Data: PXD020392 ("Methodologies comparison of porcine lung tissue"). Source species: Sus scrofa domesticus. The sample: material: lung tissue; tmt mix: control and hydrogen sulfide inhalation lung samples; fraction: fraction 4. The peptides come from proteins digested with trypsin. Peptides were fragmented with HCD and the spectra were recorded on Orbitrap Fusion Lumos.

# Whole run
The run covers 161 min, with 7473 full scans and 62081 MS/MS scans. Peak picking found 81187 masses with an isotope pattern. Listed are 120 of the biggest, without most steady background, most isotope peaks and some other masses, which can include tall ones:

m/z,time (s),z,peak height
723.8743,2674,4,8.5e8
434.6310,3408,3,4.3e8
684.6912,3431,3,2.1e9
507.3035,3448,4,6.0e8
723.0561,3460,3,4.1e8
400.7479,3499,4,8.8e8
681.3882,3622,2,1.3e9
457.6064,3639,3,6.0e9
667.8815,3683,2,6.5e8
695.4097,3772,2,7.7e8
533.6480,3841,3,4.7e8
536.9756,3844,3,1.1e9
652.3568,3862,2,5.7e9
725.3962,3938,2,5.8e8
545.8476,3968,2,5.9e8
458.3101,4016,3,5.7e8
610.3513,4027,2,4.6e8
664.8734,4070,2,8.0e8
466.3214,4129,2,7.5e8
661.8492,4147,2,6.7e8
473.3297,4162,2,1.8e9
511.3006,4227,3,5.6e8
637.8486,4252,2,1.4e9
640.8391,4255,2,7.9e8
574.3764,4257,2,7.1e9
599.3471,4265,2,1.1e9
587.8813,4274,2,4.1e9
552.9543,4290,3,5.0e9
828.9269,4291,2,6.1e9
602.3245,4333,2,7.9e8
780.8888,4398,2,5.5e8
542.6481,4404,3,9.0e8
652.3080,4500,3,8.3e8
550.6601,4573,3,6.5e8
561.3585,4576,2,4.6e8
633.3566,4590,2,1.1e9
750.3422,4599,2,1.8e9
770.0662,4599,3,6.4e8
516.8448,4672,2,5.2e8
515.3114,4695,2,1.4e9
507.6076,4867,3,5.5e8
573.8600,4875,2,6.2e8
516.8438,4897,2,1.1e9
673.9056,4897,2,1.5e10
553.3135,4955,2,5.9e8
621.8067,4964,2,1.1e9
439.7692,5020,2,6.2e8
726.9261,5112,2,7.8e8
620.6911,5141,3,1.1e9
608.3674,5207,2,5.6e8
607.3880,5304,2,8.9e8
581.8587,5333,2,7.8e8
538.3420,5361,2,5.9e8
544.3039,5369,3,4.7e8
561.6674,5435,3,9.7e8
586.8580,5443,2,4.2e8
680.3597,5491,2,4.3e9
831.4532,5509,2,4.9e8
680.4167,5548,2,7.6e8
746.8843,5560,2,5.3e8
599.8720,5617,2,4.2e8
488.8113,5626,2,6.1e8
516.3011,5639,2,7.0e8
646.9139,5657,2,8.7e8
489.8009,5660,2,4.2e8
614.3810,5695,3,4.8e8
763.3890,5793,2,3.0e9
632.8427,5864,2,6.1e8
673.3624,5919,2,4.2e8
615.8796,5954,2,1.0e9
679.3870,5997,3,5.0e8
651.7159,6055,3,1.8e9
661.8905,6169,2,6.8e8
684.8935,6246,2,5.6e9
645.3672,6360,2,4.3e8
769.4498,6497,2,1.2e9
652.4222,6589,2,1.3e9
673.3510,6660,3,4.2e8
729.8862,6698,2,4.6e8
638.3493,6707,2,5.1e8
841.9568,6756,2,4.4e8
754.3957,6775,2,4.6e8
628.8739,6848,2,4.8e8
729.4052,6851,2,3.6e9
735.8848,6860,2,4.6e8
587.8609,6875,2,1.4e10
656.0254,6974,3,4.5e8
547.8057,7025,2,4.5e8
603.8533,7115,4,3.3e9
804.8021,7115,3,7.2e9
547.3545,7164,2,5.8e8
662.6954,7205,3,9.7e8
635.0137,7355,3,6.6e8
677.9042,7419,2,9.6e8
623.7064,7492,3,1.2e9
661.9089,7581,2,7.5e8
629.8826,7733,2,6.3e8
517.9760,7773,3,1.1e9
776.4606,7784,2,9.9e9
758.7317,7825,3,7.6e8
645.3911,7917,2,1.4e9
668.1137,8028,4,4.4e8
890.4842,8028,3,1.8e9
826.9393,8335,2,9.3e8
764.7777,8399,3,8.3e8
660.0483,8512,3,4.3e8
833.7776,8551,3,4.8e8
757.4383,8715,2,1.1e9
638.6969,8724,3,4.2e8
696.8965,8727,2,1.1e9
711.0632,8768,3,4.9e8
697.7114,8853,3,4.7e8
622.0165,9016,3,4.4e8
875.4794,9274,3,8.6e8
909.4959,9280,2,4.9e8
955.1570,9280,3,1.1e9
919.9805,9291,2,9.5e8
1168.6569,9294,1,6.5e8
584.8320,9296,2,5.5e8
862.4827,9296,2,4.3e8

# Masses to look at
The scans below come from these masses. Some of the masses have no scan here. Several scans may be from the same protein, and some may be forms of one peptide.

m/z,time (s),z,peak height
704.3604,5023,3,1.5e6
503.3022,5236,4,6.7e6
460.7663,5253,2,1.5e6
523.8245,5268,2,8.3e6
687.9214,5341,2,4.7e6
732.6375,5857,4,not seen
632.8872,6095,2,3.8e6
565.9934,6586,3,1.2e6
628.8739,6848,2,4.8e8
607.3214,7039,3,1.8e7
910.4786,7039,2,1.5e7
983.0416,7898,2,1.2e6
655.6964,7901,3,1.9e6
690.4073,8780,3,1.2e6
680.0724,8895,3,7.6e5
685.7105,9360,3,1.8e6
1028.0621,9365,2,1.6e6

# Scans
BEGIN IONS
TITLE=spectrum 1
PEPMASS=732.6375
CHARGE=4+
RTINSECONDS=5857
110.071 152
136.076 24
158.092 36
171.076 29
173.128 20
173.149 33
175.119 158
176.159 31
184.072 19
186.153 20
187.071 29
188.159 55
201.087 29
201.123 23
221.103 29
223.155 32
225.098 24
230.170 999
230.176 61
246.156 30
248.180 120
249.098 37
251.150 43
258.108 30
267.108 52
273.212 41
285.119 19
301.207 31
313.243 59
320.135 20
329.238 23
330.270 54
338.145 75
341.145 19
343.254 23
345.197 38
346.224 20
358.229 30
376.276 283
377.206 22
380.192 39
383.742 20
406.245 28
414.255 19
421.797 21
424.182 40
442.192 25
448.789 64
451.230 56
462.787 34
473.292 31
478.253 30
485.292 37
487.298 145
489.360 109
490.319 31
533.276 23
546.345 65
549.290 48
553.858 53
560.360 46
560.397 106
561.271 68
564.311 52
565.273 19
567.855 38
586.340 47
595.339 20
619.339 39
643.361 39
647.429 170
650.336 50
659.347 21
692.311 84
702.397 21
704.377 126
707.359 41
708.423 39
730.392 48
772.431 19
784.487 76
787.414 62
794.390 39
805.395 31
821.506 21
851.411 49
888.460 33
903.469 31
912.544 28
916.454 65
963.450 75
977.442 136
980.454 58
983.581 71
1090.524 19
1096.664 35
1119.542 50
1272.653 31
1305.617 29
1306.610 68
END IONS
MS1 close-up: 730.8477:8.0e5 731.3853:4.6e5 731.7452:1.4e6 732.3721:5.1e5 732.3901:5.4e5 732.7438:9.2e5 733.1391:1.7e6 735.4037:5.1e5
Proposed peptides:
#1 (tmt)-M(ox)TATGSGENSTVAEHLIAQHSAIK(tmt) (99%)
From: COP9 signalosome complex subunit 6 (COPS6, A7TX81)
Peak assignments:
- 230.170: tag ion
- 376.276: y(1)
- 647.429: y(4)
- 110.071: imm H
- 489.360: y(2)
- 560.397: y(3)
- 784.487: y(5)
- 338.145: int. AEH
- 983.581: y(7)
- 916.454: b(8)-CH4SO
- 787.414: b(7)-CH4SO
- 980.454: b(8)
- 451.230: int. AEHL
- 650.336: b(4)
- 851.411: b(7)
- 730.392: b(6)-CH4SO
- 549.290: b(3)
- 586.340: b(4)-CH4SO
- 707.359: b(5)
- 380.192: int. EHL
- 794.390: b(6)
- 643.361: b(5)-CH4SO
- 485.292: b(3)-CH4SO
- 1096.664: y(8)
- 478.253: b(2)
- 912.544: y(6)
- 377.206: b(1)
- 383.742: y(5)-H2O(2+)
- 320.135: int. AEH-H2O
- 414.255: b(2)-CH4SO
Probable co-eluting peptide: (tmt)-DSEMIGDLQAR (2+, m/z 732.37): y(1) 175.119, y(2) 246.156, y(4) 487.298, b(3) 561.271, y(6) 659.347, b(4) 692.311, y(7) 772.431, b(5) 805.395, y(8) 903.469, b(7) 977.442, b(8) 1090.524, y(10) 1119.542

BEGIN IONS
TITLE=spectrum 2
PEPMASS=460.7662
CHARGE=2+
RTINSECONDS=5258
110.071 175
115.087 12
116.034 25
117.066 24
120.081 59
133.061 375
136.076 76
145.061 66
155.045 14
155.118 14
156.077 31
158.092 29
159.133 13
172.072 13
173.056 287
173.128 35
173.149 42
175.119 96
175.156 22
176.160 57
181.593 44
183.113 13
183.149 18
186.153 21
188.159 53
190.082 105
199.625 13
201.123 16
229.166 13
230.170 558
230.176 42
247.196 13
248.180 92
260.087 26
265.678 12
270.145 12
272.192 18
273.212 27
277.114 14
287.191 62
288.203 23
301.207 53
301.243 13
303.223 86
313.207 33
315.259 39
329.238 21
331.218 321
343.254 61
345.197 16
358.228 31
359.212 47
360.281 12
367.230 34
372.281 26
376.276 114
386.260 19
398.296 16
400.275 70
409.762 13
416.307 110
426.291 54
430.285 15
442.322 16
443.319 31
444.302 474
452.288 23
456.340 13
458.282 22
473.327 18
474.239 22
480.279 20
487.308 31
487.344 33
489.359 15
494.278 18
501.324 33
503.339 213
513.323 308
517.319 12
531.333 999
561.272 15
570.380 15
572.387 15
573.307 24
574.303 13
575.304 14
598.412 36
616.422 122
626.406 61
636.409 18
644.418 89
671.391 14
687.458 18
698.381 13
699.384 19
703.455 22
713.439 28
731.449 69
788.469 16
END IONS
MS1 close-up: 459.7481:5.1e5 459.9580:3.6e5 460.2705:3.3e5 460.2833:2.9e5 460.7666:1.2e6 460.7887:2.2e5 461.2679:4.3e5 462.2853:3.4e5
Proposed peptides:
#1 (tmt)-TLSISGN (98%)
From: Leucine-rich repeat-containing protein 57 (LRRC57, F1SI25)
Peak assignments:
- 531.333: b(3)
- 230.170: tag ion
- 444.302: b(2)
- 133.061: y(1)
- 331.218: b(1)
- 513.323: b(3)-H2O
- 173.056: y(2)-NH3
- 503.339: a(3)
- 616.422: a(4)
- 416.307: a(2)
- 190.082: y(2)
- 644.418: b(4)
- 303.223: a(1)
- 731.449: b(5)
- 145.061: int. SG
- 626.406: b(4)-H2O
- 426.291: b(2)-H2O
- 173.128: int. LS-CO
- 713.439: b(5)-H2O
- 260.087: y(3)-NH3
- 116.034: y(1)-NH3
- 117.066: int. SG-CO
- 703.455: a(5)
- 201.123: int. LS
- 788.469: b(6)
- 277.114: y(3)
- 172.072: y(2)-H2O
- 183.113: int. LS-H2O

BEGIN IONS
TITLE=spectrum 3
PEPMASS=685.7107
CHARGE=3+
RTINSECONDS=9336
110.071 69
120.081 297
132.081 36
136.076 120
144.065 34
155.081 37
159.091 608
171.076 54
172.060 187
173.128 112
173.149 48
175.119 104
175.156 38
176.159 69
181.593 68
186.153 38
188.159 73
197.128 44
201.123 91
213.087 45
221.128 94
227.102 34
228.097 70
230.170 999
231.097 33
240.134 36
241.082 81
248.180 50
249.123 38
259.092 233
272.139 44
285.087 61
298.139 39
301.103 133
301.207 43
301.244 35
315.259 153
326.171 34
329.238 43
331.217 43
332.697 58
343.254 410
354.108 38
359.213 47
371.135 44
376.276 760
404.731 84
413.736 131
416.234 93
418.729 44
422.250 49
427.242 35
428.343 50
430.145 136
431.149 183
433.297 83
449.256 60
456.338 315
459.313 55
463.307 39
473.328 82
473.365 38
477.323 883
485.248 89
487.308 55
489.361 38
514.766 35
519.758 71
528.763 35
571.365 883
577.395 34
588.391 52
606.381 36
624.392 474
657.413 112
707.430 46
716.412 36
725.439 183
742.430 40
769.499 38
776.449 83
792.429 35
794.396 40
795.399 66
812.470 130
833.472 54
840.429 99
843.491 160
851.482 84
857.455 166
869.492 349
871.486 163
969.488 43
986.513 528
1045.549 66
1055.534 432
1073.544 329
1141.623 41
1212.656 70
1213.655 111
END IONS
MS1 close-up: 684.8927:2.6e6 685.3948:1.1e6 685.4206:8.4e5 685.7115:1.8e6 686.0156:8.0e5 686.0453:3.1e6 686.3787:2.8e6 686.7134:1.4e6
Proposed peptides:
#1 (tmt)-LLDNWDSLGSTFTK(tmt) (99%)
From: Apolipoprotein A-I (APOA1, P18648)
Peak assignments:
- 230.170: tag ion
- 571.365: b(3)
- 477.323: y(2)
- 376.276: y(1)
- 159.091: imm W
- 986.513: b(6)
- 624.392: y(3)
- 1055.534: b(7)-H2O
- 343.254: b(1)
- 869.492: y(6)
- 1073.544: b(7)
- 456.338: b(2)
- 120.081: imm F
- 725.439: y(4)
- 871.486: b(5)
- 843.491: a(5)
- 315.259: a(1)
- 812.470: y(5)
- 173.128: int. SL-CO
- 221.128: int. TF-CO
- 201.123: int. SL
- 851.482: y(6)-H2O
- 1045.549: a(7)
- 459.313: y(2)-H2O
- 428.343: a(2)
- 707.430: y(4)-H2O
- 969.488: b(6)-NH3
- 249.123: int. TF
- 606.381: y(3)-H2O

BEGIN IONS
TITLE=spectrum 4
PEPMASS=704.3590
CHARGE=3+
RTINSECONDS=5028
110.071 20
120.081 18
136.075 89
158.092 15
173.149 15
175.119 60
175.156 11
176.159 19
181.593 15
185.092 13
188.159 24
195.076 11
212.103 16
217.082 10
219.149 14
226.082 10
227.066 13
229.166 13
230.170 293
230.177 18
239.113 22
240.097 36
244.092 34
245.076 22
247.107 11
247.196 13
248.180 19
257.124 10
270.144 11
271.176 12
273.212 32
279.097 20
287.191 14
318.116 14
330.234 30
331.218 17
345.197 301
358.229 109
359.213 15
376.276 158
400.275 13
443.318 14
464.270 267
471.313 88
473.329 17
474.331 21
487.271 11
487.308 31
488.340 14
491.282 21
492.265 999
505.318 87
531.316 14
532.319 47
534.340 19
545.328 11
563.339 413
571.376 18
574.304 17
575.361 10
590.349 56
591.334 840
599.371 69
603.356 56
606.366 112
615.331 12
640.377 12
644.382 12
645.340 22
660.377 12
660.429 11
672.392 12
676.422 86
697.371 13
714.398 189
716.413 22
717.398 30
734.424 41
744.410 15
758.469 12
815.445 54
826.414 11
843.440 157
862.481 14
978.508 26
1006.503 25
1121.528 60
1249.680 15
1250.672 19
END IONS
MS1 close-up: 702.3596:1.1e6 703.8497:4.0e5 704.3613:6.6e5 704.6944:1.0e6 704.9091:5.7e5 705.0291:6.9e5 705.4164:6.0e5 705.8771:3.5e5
Proposed peptides:
#1 (tmt)-QLQDEYDQQQTEK(tmt) (99%)
From: Rabenosyn, RAB effector (RBSN, A0A8D1BJT4)
Peak assignments:
- 230.170: tag ion
- 714.398: b(4)
- 376.276: y(1)
- 843.440: b(5)
- 606.366: y(3)
- 358.229: b(1)
- 136.075: imm Y
- 471.313: b(2)
- 505.318: y(2)
- 599.371: b(3)
- 1121.528: b(7)
- 815.445: a(5)
- 734.424: y(4)
- 487.308: y(2)-H2O
- 330.234: a(1)
- 717.398: y(4)-NH3
- 978.508: a(6)
- 1006.503: b(6)
- 716.413: y(4)-H2O
- 571.376: a(3)
- 443.318: a(2)
- 862.481: y(5)
- 697.371: b(4)-NH3
- 826.414: b(5)-NH3

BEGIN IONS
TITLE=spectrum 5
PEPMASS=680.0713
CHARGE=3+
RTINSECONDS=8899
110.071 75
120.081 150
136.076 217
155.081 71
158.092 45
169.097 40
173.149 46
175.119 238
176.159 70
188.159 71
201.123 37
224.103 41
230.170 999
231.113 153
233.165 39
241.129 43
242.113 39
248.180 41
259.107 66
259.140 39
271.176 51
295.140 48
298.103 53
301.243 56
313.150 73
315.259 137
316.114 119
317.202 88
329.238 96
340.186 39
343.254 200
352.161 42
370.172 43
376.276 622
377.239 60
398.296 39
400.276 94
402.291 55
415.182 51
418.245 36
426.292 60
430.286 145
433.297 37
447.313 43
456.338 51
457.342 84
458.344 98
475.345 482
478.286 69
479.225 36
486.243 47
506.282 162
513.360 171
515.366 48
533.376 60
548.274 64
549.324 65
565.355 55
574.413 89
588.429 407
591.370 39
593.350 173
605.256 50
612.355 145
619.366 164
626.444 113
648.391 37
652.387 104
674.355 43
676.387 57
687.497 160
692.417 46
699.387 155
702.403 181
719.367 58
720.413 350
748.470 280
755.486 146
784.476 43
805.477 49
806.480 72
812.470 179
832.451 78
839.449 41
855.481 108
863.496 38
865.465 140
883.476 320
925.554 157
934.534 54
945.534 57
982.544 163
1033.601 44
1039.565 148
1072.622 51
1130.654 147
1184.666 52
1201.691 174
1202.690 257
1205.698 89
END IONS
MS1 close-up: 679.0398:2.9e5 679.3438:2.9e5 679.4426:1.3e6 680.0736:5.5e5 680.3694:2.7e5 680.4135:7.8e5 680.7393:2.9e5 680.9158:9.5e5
Proposed peptides:
#1 (tmt)-FELTYVGPSQVIVK(tmt) (99%)
From: Intraflagellar transport protein 172 homolog (A0A8D1XEZ9)
Peak assignments:
- 230.170: tag ion
- 376.276: y(1)
- 475.345: y(2)
- 588.429: y(3)
- 720.413: b(4)
- 883.476: b(5)
- 136.076: imm Y
- 702.403: b(4)-H2O
- 619.366: b(3)
- 982.544: b(6)
- 506.282: b(2)
- 687.497: y(4)
- 120.081: imm F
- 1039.565: b(7)
- 865.465: b(5)-H2O
- 855.481: a(5)
- 313.150: int. PSQ
- 478.286: a(2)
- 377.239: b(1)
- 295.140: int. PSQ-H2O
- 692.417: a(4)
- 370.172: int. GPSQ
- 224.103: int. GPS-H2O
- 591.370: a(3)
- 242.113: int. GPS

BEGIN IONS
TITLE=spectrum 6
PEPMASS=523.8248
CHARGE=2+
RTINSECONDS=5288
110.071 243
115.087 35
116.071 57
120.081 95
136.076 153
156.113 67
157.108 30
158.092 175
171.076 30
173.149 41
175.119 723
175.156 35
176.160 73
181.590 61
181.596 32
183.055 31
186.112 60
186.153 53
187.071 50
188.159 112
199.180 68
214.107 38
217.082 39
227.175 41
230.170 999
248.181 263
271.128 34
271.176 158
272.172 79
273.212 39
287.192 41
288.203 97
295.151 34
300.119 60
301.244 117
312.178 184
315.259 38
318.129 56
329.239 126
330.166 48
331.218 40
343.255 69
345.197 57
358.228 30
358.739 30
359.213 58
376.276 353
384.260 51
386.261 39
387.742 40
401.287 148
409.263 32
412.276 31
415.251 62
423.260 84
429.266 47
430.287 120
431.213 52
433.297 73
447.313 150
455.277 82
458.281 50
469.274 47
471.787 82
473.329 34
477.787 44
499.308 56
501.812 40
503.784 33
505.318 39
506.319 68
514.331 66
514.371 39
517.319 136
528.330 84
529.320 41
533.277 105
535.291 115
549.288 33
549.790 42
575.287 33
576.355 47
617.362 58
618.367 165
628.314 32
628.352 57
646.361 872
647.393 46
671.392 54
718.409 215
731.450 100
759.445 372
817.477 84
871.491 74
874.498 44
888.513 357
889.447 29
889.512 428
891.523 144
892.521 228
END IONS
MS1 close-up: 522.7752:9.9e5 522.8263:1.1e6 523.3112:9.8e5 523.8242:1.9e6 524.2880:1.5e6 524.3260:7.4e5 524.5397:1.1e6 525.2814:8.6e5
Proposed peptides:
#1 (tmt)-VTSELLR (80%)
From: Xaa-Pro aminopeptidase 1 (XPNPEP1, A0A8D1QA70), if the peptide is right
Peak assignments:
- 230.170: tag ion
- 646.361: b(4)
- 175.119: y(1)
- 759.445: b(5)
- 718.409: y(6)
- 158.092: y(1)-NH3
- 618.367: a(4)
- 271.176: y(2)-NH3
- 401.287: y(3)
- 517.319: b(3)
- 329.239: b(1)
- 430.287: b(2)
- 301.244: a(1)
- 731.450: a(5)
- 288.203: y(2)
- 300.119: int. TSE-H2O
- 617.362: y(5)
- 628.352: b(4)-H2O
- 318.129: int. TSE
- 499.308: b(3)-H2O
- 431.213: int. TSEL
- 384.260: y(3)-NH3
- 330.166: int. SEL
- 412.276: b(2)-H2O
- 157.108: y(1)-H2O

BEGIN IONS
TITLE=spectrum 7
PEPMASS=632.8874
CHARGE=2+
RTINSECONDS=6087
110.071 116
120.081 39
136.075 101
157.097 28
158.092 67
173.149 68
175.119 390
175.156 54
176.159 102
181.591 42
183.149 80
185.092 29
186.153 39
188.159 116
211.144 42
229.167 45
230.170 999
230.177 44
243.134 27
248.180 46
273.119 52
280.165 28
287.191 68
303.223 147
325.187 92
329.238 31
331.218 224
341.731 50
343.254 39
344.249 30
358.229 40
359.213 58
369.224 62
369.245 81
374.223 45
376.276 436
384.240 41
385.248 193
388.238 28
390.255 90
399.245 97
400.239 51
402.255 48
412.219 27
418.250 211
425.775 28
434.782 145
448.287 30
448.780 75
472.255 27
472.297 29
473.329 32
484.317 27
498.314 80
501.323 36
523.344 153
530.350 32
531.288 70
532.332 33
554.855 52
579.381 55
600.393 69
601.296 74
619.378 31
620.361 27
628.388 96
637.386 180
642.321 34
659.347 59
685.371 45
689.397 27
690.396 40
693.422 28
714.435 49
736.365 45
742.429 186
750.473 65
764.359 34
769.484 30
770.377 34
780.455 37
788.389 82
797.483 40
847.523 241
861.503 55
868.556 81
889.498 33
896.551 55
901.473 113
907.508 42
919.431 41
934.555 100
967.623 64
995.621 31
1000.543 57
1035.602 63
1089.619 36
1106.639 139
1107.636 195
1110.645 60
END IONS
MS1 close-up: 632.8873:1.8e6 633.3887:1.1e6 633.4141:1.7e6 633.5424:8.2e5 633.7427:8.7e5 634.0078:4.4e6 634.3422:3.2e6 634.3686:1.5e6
Proposed peptides:
#1 (tmt)-TSPLNFK(tmt) (99%)
From: Tyrosine-protein kinase (BTK, A0A8D1XUM1)
Peak assignments:
- 230.170: tag ion
- 376.276: y(1)
- 847.523: y(5)
- 331.218: b(1)
- 418.250: b(2)
- 742.429: b(5)
- 637.386: y(3)
- 523.344: y(2)
- 303.223: a(1)
- 934.555: y(6)
- 628.388: b(4)
- 325.187: int. PLN
- 390.255: a(2)
- 600.393: a(4)
- 750.473: y(4)
- 861.503: a(6)
- 400.239: b(2)-H2O
- 714.435: a(5)
- 120.081: imm F
- 889.498: b(6)
- 619.378: y(3)-H2O
- 620.361: y(3)-NH3
- 472.255: int. PLNF
- 412.219: int. SPLN

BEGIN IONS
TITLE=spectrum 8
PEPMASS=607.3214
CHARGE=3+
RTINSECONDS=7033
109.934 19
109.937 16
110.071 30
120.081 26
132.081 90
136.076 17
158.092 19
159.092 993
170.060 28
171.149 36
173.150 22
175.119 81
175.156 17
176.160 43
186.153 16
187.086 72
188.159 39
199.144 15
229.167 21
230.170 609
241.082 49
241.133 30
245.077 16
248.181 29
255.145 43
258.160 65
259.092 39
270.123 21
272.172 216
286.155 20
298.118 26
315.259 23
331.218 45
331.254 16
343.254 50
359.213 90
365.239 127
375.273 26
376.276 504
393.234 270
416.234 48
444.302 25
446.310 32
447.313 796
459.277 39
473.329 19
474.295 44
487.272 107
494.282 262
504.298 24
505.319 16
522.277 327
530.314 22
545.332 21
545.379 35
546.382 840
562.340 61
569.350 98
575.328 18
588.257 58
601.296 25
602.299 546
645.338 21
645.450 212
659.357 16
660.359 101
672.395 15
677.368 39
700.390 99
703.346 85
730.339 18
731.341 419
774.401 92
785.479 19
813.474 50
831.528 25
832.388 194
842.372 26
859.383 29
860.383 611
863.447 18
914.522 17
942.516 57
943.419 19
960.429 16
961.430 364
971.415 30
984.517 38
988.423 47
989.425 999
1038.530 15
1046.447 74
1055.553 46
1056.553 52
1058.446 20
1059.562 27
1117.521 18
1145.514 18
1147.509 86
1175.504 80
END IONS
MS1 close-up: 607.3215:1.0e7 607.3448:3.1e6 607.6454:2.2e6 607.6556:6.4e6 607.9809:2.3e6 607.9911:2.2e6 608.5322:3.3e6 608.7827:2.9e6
Proposed peptides:
#1 (tmt)-EGADEEEWVVAK(tmt) (99%)
From: EH domain containing 4 (EHD4, A0A4X1V093)
Peak assignments:
- 989.425: b(7)
- 159.092: imm W
- 546.382: y(3)
- 447.313: y(2)
- 860.383: b(6)
- 230.170: tag ion
- 602.299: b(4)
- 376.276: y(1)
- 731.341: b(5)
- 961.430: a(7)
- 645.450: y(4)
- 832.388: a(6)
- 487.272: b(3)
- 359.213: b(1)
- 1147.509: a(8)
- 703.346: a(5)
- 1175.504: b(8)
- 258.160: int. WV-CO
- 241.082: int. EE-H2O
- 416.234: b(2)
- 331.218: a(1)
- 459.277: a(3)
- 259.092: int. EE
- 171.149: int. VV-CO
- 971.415: b(7)-H2O
- 842.372: b(6)-H2O
- 831.528: y(5)
- 286.155: int. WV
- 245.077: int. DE
- 199.144: int. VV
Probable co-eluting peptide: (tmt)-IMADNPSWDGEK(tmt) (3+, m/z 607.65): b(2) 474.295, y(2) 505.319, b(3) 545.332, y(3) 562.340, b(4) 660.359, y(4) 677.368, b(5) 774.401, y(5) 863.447

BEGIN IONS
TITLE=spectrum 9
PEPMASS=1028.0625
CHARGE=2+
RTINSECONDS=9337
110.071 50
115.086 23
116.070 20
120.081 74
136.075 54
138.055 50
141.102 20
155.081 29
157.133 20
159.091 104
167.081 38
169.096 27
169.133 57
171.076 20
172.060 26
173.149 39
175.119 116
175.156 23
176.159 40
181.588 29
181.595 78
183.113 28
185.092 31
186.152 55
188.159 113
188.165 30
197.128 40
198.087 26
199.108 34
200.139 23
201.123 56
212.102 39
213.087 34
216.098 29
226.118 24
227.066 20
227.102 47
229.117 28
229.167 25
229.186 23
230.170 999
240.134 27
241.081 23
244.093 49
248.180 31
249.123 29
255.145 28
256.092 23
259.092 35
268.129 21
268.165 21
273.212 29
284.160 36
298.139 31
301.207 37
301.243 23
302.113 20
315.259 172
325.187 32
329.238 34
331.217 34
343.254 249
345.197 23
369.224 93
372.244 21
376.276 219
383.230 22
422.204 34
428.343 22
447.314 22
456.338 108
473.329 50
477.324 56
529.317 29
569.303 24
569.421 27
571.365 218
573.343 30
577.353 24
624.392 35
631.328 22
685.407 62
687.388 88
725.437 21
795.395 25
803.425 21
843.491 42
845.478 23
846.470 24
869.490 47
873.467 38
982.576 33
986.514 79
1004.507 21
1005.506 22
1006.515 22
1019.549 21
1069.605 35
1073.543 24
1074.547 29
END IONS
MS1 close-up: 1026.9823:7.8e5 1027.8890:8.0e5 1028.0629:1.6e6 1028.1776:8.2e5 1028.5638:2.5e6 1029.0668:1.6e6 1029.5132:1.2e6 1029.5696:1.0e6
The same neutral mass as scan 3, at another charge and at about the same time. Recurring here: that scan's b(3), b(6), b(7), y(1), y(2), y(3), y(4) and y(6).
Proposed peptides:
#1 (tmt)-LLDNWDSLGSTFTK(tmt) (99%)
From: Apolipoprotein A-I (APOA1, P18648)
Peak assignments:
- 230.170: tag ion
- 343.254: b(1)
- 376.276: y(1)
- 571.365: b(3)
- 315.259: a(1)
- 456.338: b(2)
- 159.091: imm W
- 986.514: b(6)
- 120.081: imm F
- 685.407: b(4)
- 477.324: y(2)
- 869.490: y(6)
- 624.392: y(3)
- 1069.605: y(8)
- 982.576: y(7)
- 1074.547: b(7) iso1
- 1073.543: b(7)
- 428.343: a(2)
- 1019.549: p-NH3(2+)
- 725.437: y(4)

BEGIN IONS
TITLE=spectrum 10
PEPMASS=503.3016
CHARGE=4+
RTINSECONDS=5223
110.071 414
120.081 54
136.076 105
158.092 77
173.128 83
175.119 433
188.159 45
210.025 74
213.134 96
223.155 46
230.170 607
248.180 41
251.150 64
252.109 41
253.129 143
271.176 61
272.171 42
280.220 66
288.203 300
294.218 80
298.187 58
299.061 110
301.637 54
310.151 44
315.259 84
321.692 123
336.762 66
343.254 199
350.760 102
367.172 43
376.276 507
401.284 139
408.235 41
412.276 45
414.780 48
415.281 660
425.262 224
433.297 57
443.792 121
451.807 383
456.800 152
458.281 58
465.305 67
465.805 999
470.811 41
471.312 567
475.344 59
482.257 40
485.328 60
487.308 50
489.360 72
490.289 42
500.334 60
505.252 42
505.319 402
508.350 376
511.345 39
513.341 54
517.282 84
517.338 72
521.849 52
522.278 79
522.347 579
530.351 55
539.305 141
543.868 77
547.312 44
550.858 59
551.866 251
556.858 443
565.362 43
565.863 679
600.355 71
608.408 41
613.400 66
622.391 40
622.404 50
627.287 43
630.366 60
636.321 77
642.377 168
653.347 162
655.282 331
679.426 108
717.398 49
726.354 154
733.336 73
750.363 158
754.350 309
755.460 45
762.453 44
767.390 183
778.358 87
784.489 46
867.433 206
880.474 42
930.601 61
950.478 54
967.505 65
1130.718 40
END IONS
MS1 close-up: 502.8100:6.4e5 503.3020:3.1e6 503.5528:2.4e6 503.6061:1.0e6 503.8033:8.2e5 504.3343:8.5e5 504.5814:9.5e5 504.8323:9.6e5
Proposed peptides:
#1 (tmt)-K(tmt)LETLSLNNNHLR (99%)
From: Leucine-rich repeat-containing protein 57 (LRRC57, F1SI25)
Peak assignments:
- 465.805: b(4)(2+)
- 565.863: b(6)(2+)
- 415.281: b(3)(2+)
- 230.170: tag ion
- 522.347: b(5)(2+)
- 556.858: b(6)-H2O(2+)
- 175.119: y(1)
- 110.071: imm H
- 288.203: y(2)
- 425.262: y(3)
- 767.390: y(6)
- 653.347: y(5)
- 750.363: y(6)-NH3
- 456.800: b(4)-H2O(2+)
- 539.305: y(4)
- 679.426: b(8)(2+)
- 350.760: b(2)(2+)
- 213.134: y(3)(2+)
- 294.218: b(1)(2+)
- 522.278: y(4)-NH3
- 636.321: y(5)-NH3
- 158.092: y(1)-NH3
- 613.400: b(7)-H2O(2+)
- 967.505: y(8)
- 251.150: int. HL
- 930.601: b(4)
- 271.176: y(2)-NH3
- 513.341: b(5)-H2O(2+)
- 950.478: y(8)-NH3
- 622.404: b(7)(2+)
- 223.155: int. HL-CO
- 880.474: y(7)
- 408.235: y(3)-NH3
- 252.109: int. NH
- 1130.718: b(6)

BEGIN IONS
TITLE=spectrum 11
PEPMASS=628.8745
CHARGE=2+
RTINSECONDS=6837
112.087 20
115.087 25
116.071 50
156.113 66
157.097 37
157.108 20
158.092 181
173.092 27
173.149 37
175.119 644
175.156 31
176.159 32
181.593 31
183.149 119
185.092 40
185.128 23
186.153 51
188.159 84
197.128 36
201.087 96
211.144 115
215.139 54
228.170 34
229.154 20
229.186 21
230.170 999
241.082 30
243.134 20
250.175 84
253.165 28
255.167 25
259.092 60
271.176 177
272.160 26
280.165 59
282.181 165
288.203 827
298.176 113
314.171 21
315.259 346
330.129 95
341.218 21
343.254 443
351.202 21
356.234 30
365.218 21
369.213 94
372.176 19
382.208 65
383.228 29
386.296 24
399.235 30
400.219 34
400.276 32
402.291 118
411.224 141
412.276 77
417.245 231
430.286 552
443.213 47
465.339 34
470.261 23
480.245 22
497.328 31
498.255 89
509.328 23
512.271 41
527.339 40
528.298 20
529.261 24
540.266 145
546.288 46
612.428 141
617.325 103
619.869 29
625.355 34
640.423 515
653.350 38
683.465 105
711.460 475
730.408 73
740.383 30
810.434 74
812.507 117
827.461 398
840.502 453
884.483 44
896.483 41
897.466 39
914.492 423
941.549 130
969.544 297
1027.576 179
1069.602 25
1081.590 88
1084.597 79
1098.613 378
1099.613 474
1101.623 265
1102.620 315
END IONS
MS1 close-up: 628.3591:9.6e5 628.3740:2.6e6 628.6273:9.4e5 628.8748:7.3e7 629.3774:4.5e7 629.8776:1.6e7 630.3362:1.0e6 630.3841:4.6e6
Proposed peptides:
#1 (tmt)-LSPLAEELR (99%)
From: Apolipoprotein A-I (APOA1, P18648)
Peak assignments:
- 230.170: tag ion
- 288.203: y(2)
- 175.119: y(1)
- 430.286: b(2)
- 640.423: b(4)
- 711.460: b(5)
- 840.502: b(6)
- 343.254: b(1)
- 914.492: y(8)
- 827.461: y(7)
- 315.259: a(1)
- 969.544: b(7)
- 417.245: y(3)
- 158.092: y(1)-NH3
- 271.176: y(2)-NH3
- 282.181: int. PLA
- 540.266: int. PLAEE
- 612.428: a(4)
- 411.224: int. PLAE
- 941.549: a(7)
- 183.149: int. PL-CO
- 402.291: a(2)
- 812.507: a(6)
- 211.144: int. PL
- 298.176: int. SPL
- 683.465: a(5)
- 617.325: y(5)
- 201.087: int. AE
- 330.129: int. AEE
- 369.213: int. SPLA
- 412.276: b(2)-H2O
- 810.434: y(7)-NH3
- 730.408: y(6)
- 259.092: int. EE
- 280.165: int. SPL-H2O
- 215.139: int. EL-CO
- 443.213: int. LAEE
- 546.288: y(4)
- 896.483: y(8)-H2O
- 527.339: b(3)
- 185.092: int. SP
- 897.466: y(8)-NH3
- 653.350: int. PLAEEL
- 157.097: int. SP-CO
- 400.219: y(3)-NH3
- 241.082: int. EE-H2O
- 399.235: y(3)-H2O
- 619.869: p-H2O(2+)
- 173.092: int. AE-CO
- 529.261: y(4)-NH3
- 509.328: b(3)-H2O
- 185.128: int. LA
- 314.171: int. LAE
- 243.134: int. EL
- 112.087: imm R-NH3
- 157.108: y(1)-H2O
- 372.176: int. EEL

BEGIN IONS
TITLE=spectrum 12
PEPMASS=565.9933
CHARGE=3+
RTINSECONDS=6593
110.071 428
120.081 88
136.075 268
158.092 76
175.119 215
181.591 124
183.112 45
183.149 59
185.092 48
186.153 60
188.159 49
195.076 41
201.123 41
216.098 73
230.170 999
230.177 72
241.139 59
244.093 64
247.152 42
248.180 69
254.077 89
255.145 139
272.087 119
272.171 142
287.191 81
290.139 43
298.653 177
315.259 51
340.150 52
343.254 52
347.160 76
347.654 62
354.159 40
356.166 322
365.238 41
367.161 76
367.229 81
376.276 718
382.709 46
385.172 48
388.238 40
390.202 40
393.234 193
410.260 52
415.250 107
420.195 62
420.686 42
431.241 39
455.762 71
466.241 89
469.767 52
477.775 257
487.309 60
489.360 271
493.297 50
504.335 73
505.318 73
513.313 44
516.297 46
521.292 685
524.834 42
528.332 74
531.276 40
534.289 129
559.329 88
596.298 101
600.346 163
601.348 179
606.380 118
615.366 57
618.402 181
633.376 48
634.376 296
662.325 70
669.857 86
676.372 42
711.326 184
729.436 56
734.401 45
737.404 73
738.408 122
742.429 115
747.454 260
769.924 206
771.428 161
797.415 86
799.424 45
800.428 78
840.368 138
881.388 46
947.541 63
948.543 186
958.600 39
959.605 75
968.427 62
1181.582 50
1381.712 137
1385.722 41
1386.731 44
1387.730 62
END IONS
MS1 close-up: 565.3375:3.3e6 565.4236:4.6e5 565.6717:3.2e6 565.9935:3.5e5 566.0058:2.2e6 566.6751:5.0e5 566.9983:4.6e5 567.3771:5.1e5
Proposed peptides: none found
Seems to contain ions of: (tmt)-YQILPLHSQIPR (3+, m/z 565.34): y(1) 175.119, y(2) 272.171, y(4) 513.313, b(2) 521.292, y(5) 600.346, b(3) 634.376, y(6) 737.404, y(8) 947.541

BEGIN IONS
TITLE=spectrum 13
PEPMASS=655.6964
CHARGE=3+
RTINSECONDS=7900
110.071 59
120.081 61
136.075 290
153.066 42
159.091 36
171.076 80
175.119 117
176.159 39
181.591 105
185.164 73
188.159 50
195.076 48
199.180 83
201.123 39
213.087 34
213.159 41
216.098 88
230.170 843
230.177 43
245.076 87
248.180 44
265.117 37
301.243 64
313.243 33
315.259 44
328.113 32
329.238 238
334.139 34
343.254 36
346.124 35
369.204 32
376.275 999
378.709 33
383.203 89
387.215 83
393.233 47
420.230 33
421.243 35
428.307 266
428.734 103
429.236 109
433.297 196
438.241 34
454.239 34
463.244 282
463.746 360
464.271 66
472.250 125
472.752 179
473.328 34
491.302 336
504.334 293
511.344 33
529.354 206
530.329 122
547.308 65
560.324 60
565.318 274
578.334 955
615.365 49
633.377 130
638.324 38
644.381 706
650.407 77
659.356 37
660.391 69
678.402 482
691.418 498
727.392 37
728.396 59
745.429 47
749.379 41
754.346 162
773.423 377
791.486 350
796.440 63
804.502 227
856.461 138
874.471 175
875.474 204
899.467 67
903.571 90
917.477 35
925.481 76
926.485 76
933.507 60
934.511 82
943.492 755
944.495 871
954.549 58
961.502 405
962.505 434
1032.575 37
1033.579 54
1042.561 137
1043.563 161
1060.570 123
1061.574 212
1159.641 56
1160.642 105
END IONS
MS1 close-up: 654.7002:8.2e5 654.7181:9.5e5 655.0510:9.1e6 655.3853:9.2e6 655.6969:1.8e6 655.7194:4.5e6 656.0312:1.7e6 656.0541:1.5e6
Proposed peptides:
#1 (tmt)-YATLIYTNYEAGK(tmt) (99%)
From: Glutathione S-transferase P (GSTP1, P80031)
Peak assignments:
- 376.275: y(1)
- 230.170: tag ion
- 678.402: b(4)
- 791.486: b(5)
- 504.334: y(3)
- 136.075: imm Y
- 565.318: b(3)
- 433.297: y(2)
- 633.377: y(4)
- 650.407: a(4)
- 660.391: b(4)-H2O
- 464.271: b(2)
- 547.308: b(3)-H2O
- 796.440: y(5)
- 954.549: b(6)
- 615.365: y(4)-H2O
- 393.233: b(1)
Probable co-eluting peptide: (tmt)-VVTDETSVVLISDK(tmt) (3+, m/z 655.05): b(2) 428.307, y(2) 491.302, b(3) 529.354, y(3) 578.334, b(4) 644.381, y(4) 691.418, b(5) 773.423, y(5) 804.502, b(6) 874.471, y(6) 903.571, b(7) 961.502, b(8) 1060.570, b(9) 1159.641

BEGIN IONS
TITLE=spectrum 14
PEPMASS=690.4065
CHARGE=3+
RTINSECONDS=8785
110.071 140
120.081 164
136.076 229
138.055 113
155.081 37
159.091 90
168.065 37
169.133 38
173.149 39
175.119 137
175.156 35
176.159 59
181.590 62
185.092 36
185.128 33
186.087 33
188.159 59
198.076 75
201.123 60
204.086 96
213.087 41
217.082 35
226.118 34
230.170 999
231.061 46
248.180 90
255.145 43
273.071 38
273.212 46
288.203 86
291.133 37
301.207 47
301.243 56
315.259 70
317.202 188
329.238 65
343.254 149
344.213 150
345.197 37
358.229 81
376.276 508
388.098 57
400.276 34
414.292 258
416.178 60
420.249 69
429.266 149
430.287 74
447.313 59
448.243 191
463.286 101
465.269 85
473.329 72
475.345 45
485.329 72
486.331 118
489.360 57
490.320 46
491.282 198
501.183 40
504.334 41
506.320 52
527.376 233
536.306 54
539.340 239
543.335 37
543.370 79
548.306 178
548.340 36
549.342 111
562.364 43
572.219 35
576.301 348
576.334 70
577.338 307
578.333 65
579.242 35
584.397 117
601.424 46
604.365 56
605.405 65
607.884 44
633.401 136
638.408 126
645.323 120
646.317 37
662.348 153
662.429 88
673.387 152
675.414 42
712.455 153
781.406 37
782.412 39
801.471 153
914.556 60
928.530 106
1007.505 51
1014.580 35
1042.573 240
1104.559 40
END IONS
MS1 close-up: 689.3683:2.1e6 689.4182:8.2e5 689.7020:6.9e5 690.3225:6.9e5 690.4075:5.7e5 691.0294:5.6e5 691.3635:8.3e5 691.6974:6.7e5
Proposed peptides:
#1 (tmt)-IAIGQTDNIIYVYK(tmt) (99%)
From: Intraflagellar transport protein 172 homolog (A0A8D1XEZ9)
Peak assignments:
- 230.170: tag ion
- 376.276: y(1)
- 414.292: b(2)
- 1042.573: b(8)
- 539.340: y(2)
- 527.376: b(3)
- 136.076: imm Y
- 712.455: b(5)
- 801.471: y(4)
- 343.254: b(1)
- 638.408: y(3)
- 584.397: b(4)
- 928.530: b(7)
- 315.259: a(1)
- 914.556: y(5)
- 1014.580: a(8)

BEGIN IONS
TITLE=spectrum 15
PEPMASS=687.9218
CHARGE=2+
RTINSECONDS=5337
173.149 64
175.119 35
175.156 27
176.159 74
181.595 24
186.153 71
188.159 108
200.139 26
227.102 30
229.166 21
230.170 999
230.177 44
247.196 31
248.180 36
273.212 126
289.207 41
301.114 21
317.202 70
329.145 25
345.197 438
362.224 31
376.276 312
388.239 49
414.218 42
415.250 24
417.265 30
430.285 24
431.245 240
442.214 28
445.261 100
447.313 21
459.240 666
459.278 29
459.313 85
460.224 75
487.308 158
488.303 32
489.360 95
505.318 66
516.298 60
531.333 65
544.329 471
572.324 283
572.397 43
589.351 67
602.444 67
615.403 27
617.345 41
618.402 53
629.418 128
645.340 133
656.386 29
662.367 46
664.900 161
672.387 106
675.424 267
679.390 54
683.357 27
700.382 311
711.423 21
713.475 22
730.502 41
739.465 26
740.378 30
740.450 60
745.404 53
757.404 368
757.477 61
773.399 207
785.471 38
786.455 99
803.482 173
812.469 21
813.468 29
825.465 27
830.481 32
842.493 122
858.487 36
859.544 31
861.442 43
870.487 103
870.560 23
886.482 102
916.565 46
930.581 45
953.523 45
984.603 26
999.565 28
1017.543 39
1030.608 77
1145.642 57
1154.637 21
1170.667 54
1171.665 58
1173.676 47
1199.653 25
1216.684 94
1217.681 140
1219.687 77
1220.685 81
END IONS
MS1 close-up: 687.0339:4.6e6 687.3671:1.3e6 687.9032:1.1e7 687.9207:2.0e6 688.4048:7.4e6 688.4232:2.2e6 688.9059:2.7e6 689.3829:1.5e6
Proposed peptides:
#1 (tmt)-SQAEQLLK(tmt) (90%)
From: Tyrosine-protein kinase (BTK, A0A8D1XUM1)
Peak assignments:
- 230.170: tag ion
- 376.276: y(1)
- 773.399: b(5)
- 645.340: b(4)
- 886.482: b(6)
- 445.261: b(2)
- 489.360: y(2)
- 317.202: b(1)
- 602.444: y(3)
- 516.298: b(3)
- 745.404: a(5)
- 930.581: y(6)
- 730.502: y(4)
- 617.345: a(4)
- 289.207: a(1)
- 858.487: a(6)
- 488.303: a(3)
- 859.544: y(5)
- 417.265: a(2)
- 999.565: b(7)
- 713.475: y(4)-NH3

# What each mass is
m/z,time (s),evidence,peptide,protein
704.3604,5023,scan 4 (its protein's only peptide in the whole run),(tmt)-QLQDEYDQQQTEK(tmt),RBSN (rests on one peptide)
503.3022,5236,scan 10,(tmt)-K(tmt)LETLSLNNNHLR,LRRC57
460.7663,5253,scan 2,(tmt)-TLSISGN,LRRC57
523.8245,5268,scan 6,(tmt)-VTSELLR (uncertain),"XPNPEP1, if the peptide is right"
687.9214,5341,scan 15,(tmt)-SQAEQLLK(tmt),BTK
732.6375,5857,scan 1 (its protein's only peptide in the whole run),(tmt)-M(ox)TATGSGENSTVAEHLIAQHSAIK(tmt),COPS6 (rests on one peptide)
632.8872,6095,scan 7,(tmt)-TSPLNFK(tmt),BTK
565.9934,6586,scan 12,unknown,-
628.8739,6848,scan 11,(tmt)-LSPLAEELR,APOA1
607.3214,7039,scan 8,(tmt)-EGADEEEWVVAK(tmt),EHD4
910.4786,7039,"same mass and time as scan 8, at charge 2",(tmt)-EGADEEEWVVAK(tmt),EHD4
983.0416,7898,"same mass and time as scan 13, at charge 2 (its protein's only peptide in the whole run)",(tmt)-YATLIYTNYEAGK(tmt),GSTP1 (rests on one peptide)
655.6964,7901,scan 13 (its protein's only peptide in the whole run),(tmt)-YATLIYTNYEAGK(tmt),GSTP1 (rests on one peptide)
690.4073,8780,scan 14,(tmt)-IAIGQTDNIIYVYK(tmt),Intraflagellar transport protein 172 homolog (A0A8D1XEZ9)
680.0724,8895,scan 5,(tmt)-FELTYVGPSQVIVK(tmt),Intraflagellar transport protein 172 homolog (A0A8D1XEZ9)
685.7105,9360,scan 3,(tmt)-LLDNWDSLGSTFTK(tmt),APOA1
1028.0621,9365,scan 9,(tmt)-LLDNWDSLGSTFTK(tmt),APOA1

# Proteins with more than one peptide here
- Scans 2 and 10: 2 peptides of Leucine-rich repeat-containing protein 57 (LRRC57, F1SI25). These scans cover residues 86-98 and 112-118 of its 239 residues.
- Scans 3, 9 and 11: 2 peptides of Apolipoprotein A-I (APOA1, P18648). These scans cover residues 69-82 and 164-172 of its 265 residues.
- Scans 5 and 14: 2 peptides of Intraflagellar transport protein 172 homolog (A0A8D1XEZ9). These scans cover residues 113-126 and 358-371 of its 1781 residues.
- Scans 7 and 15: 2 peptides of Tyrosine-protein kinase (BTK, A0A8D1XUM1). These scans cover residues 45-51 and 314-321 of its 684 residues.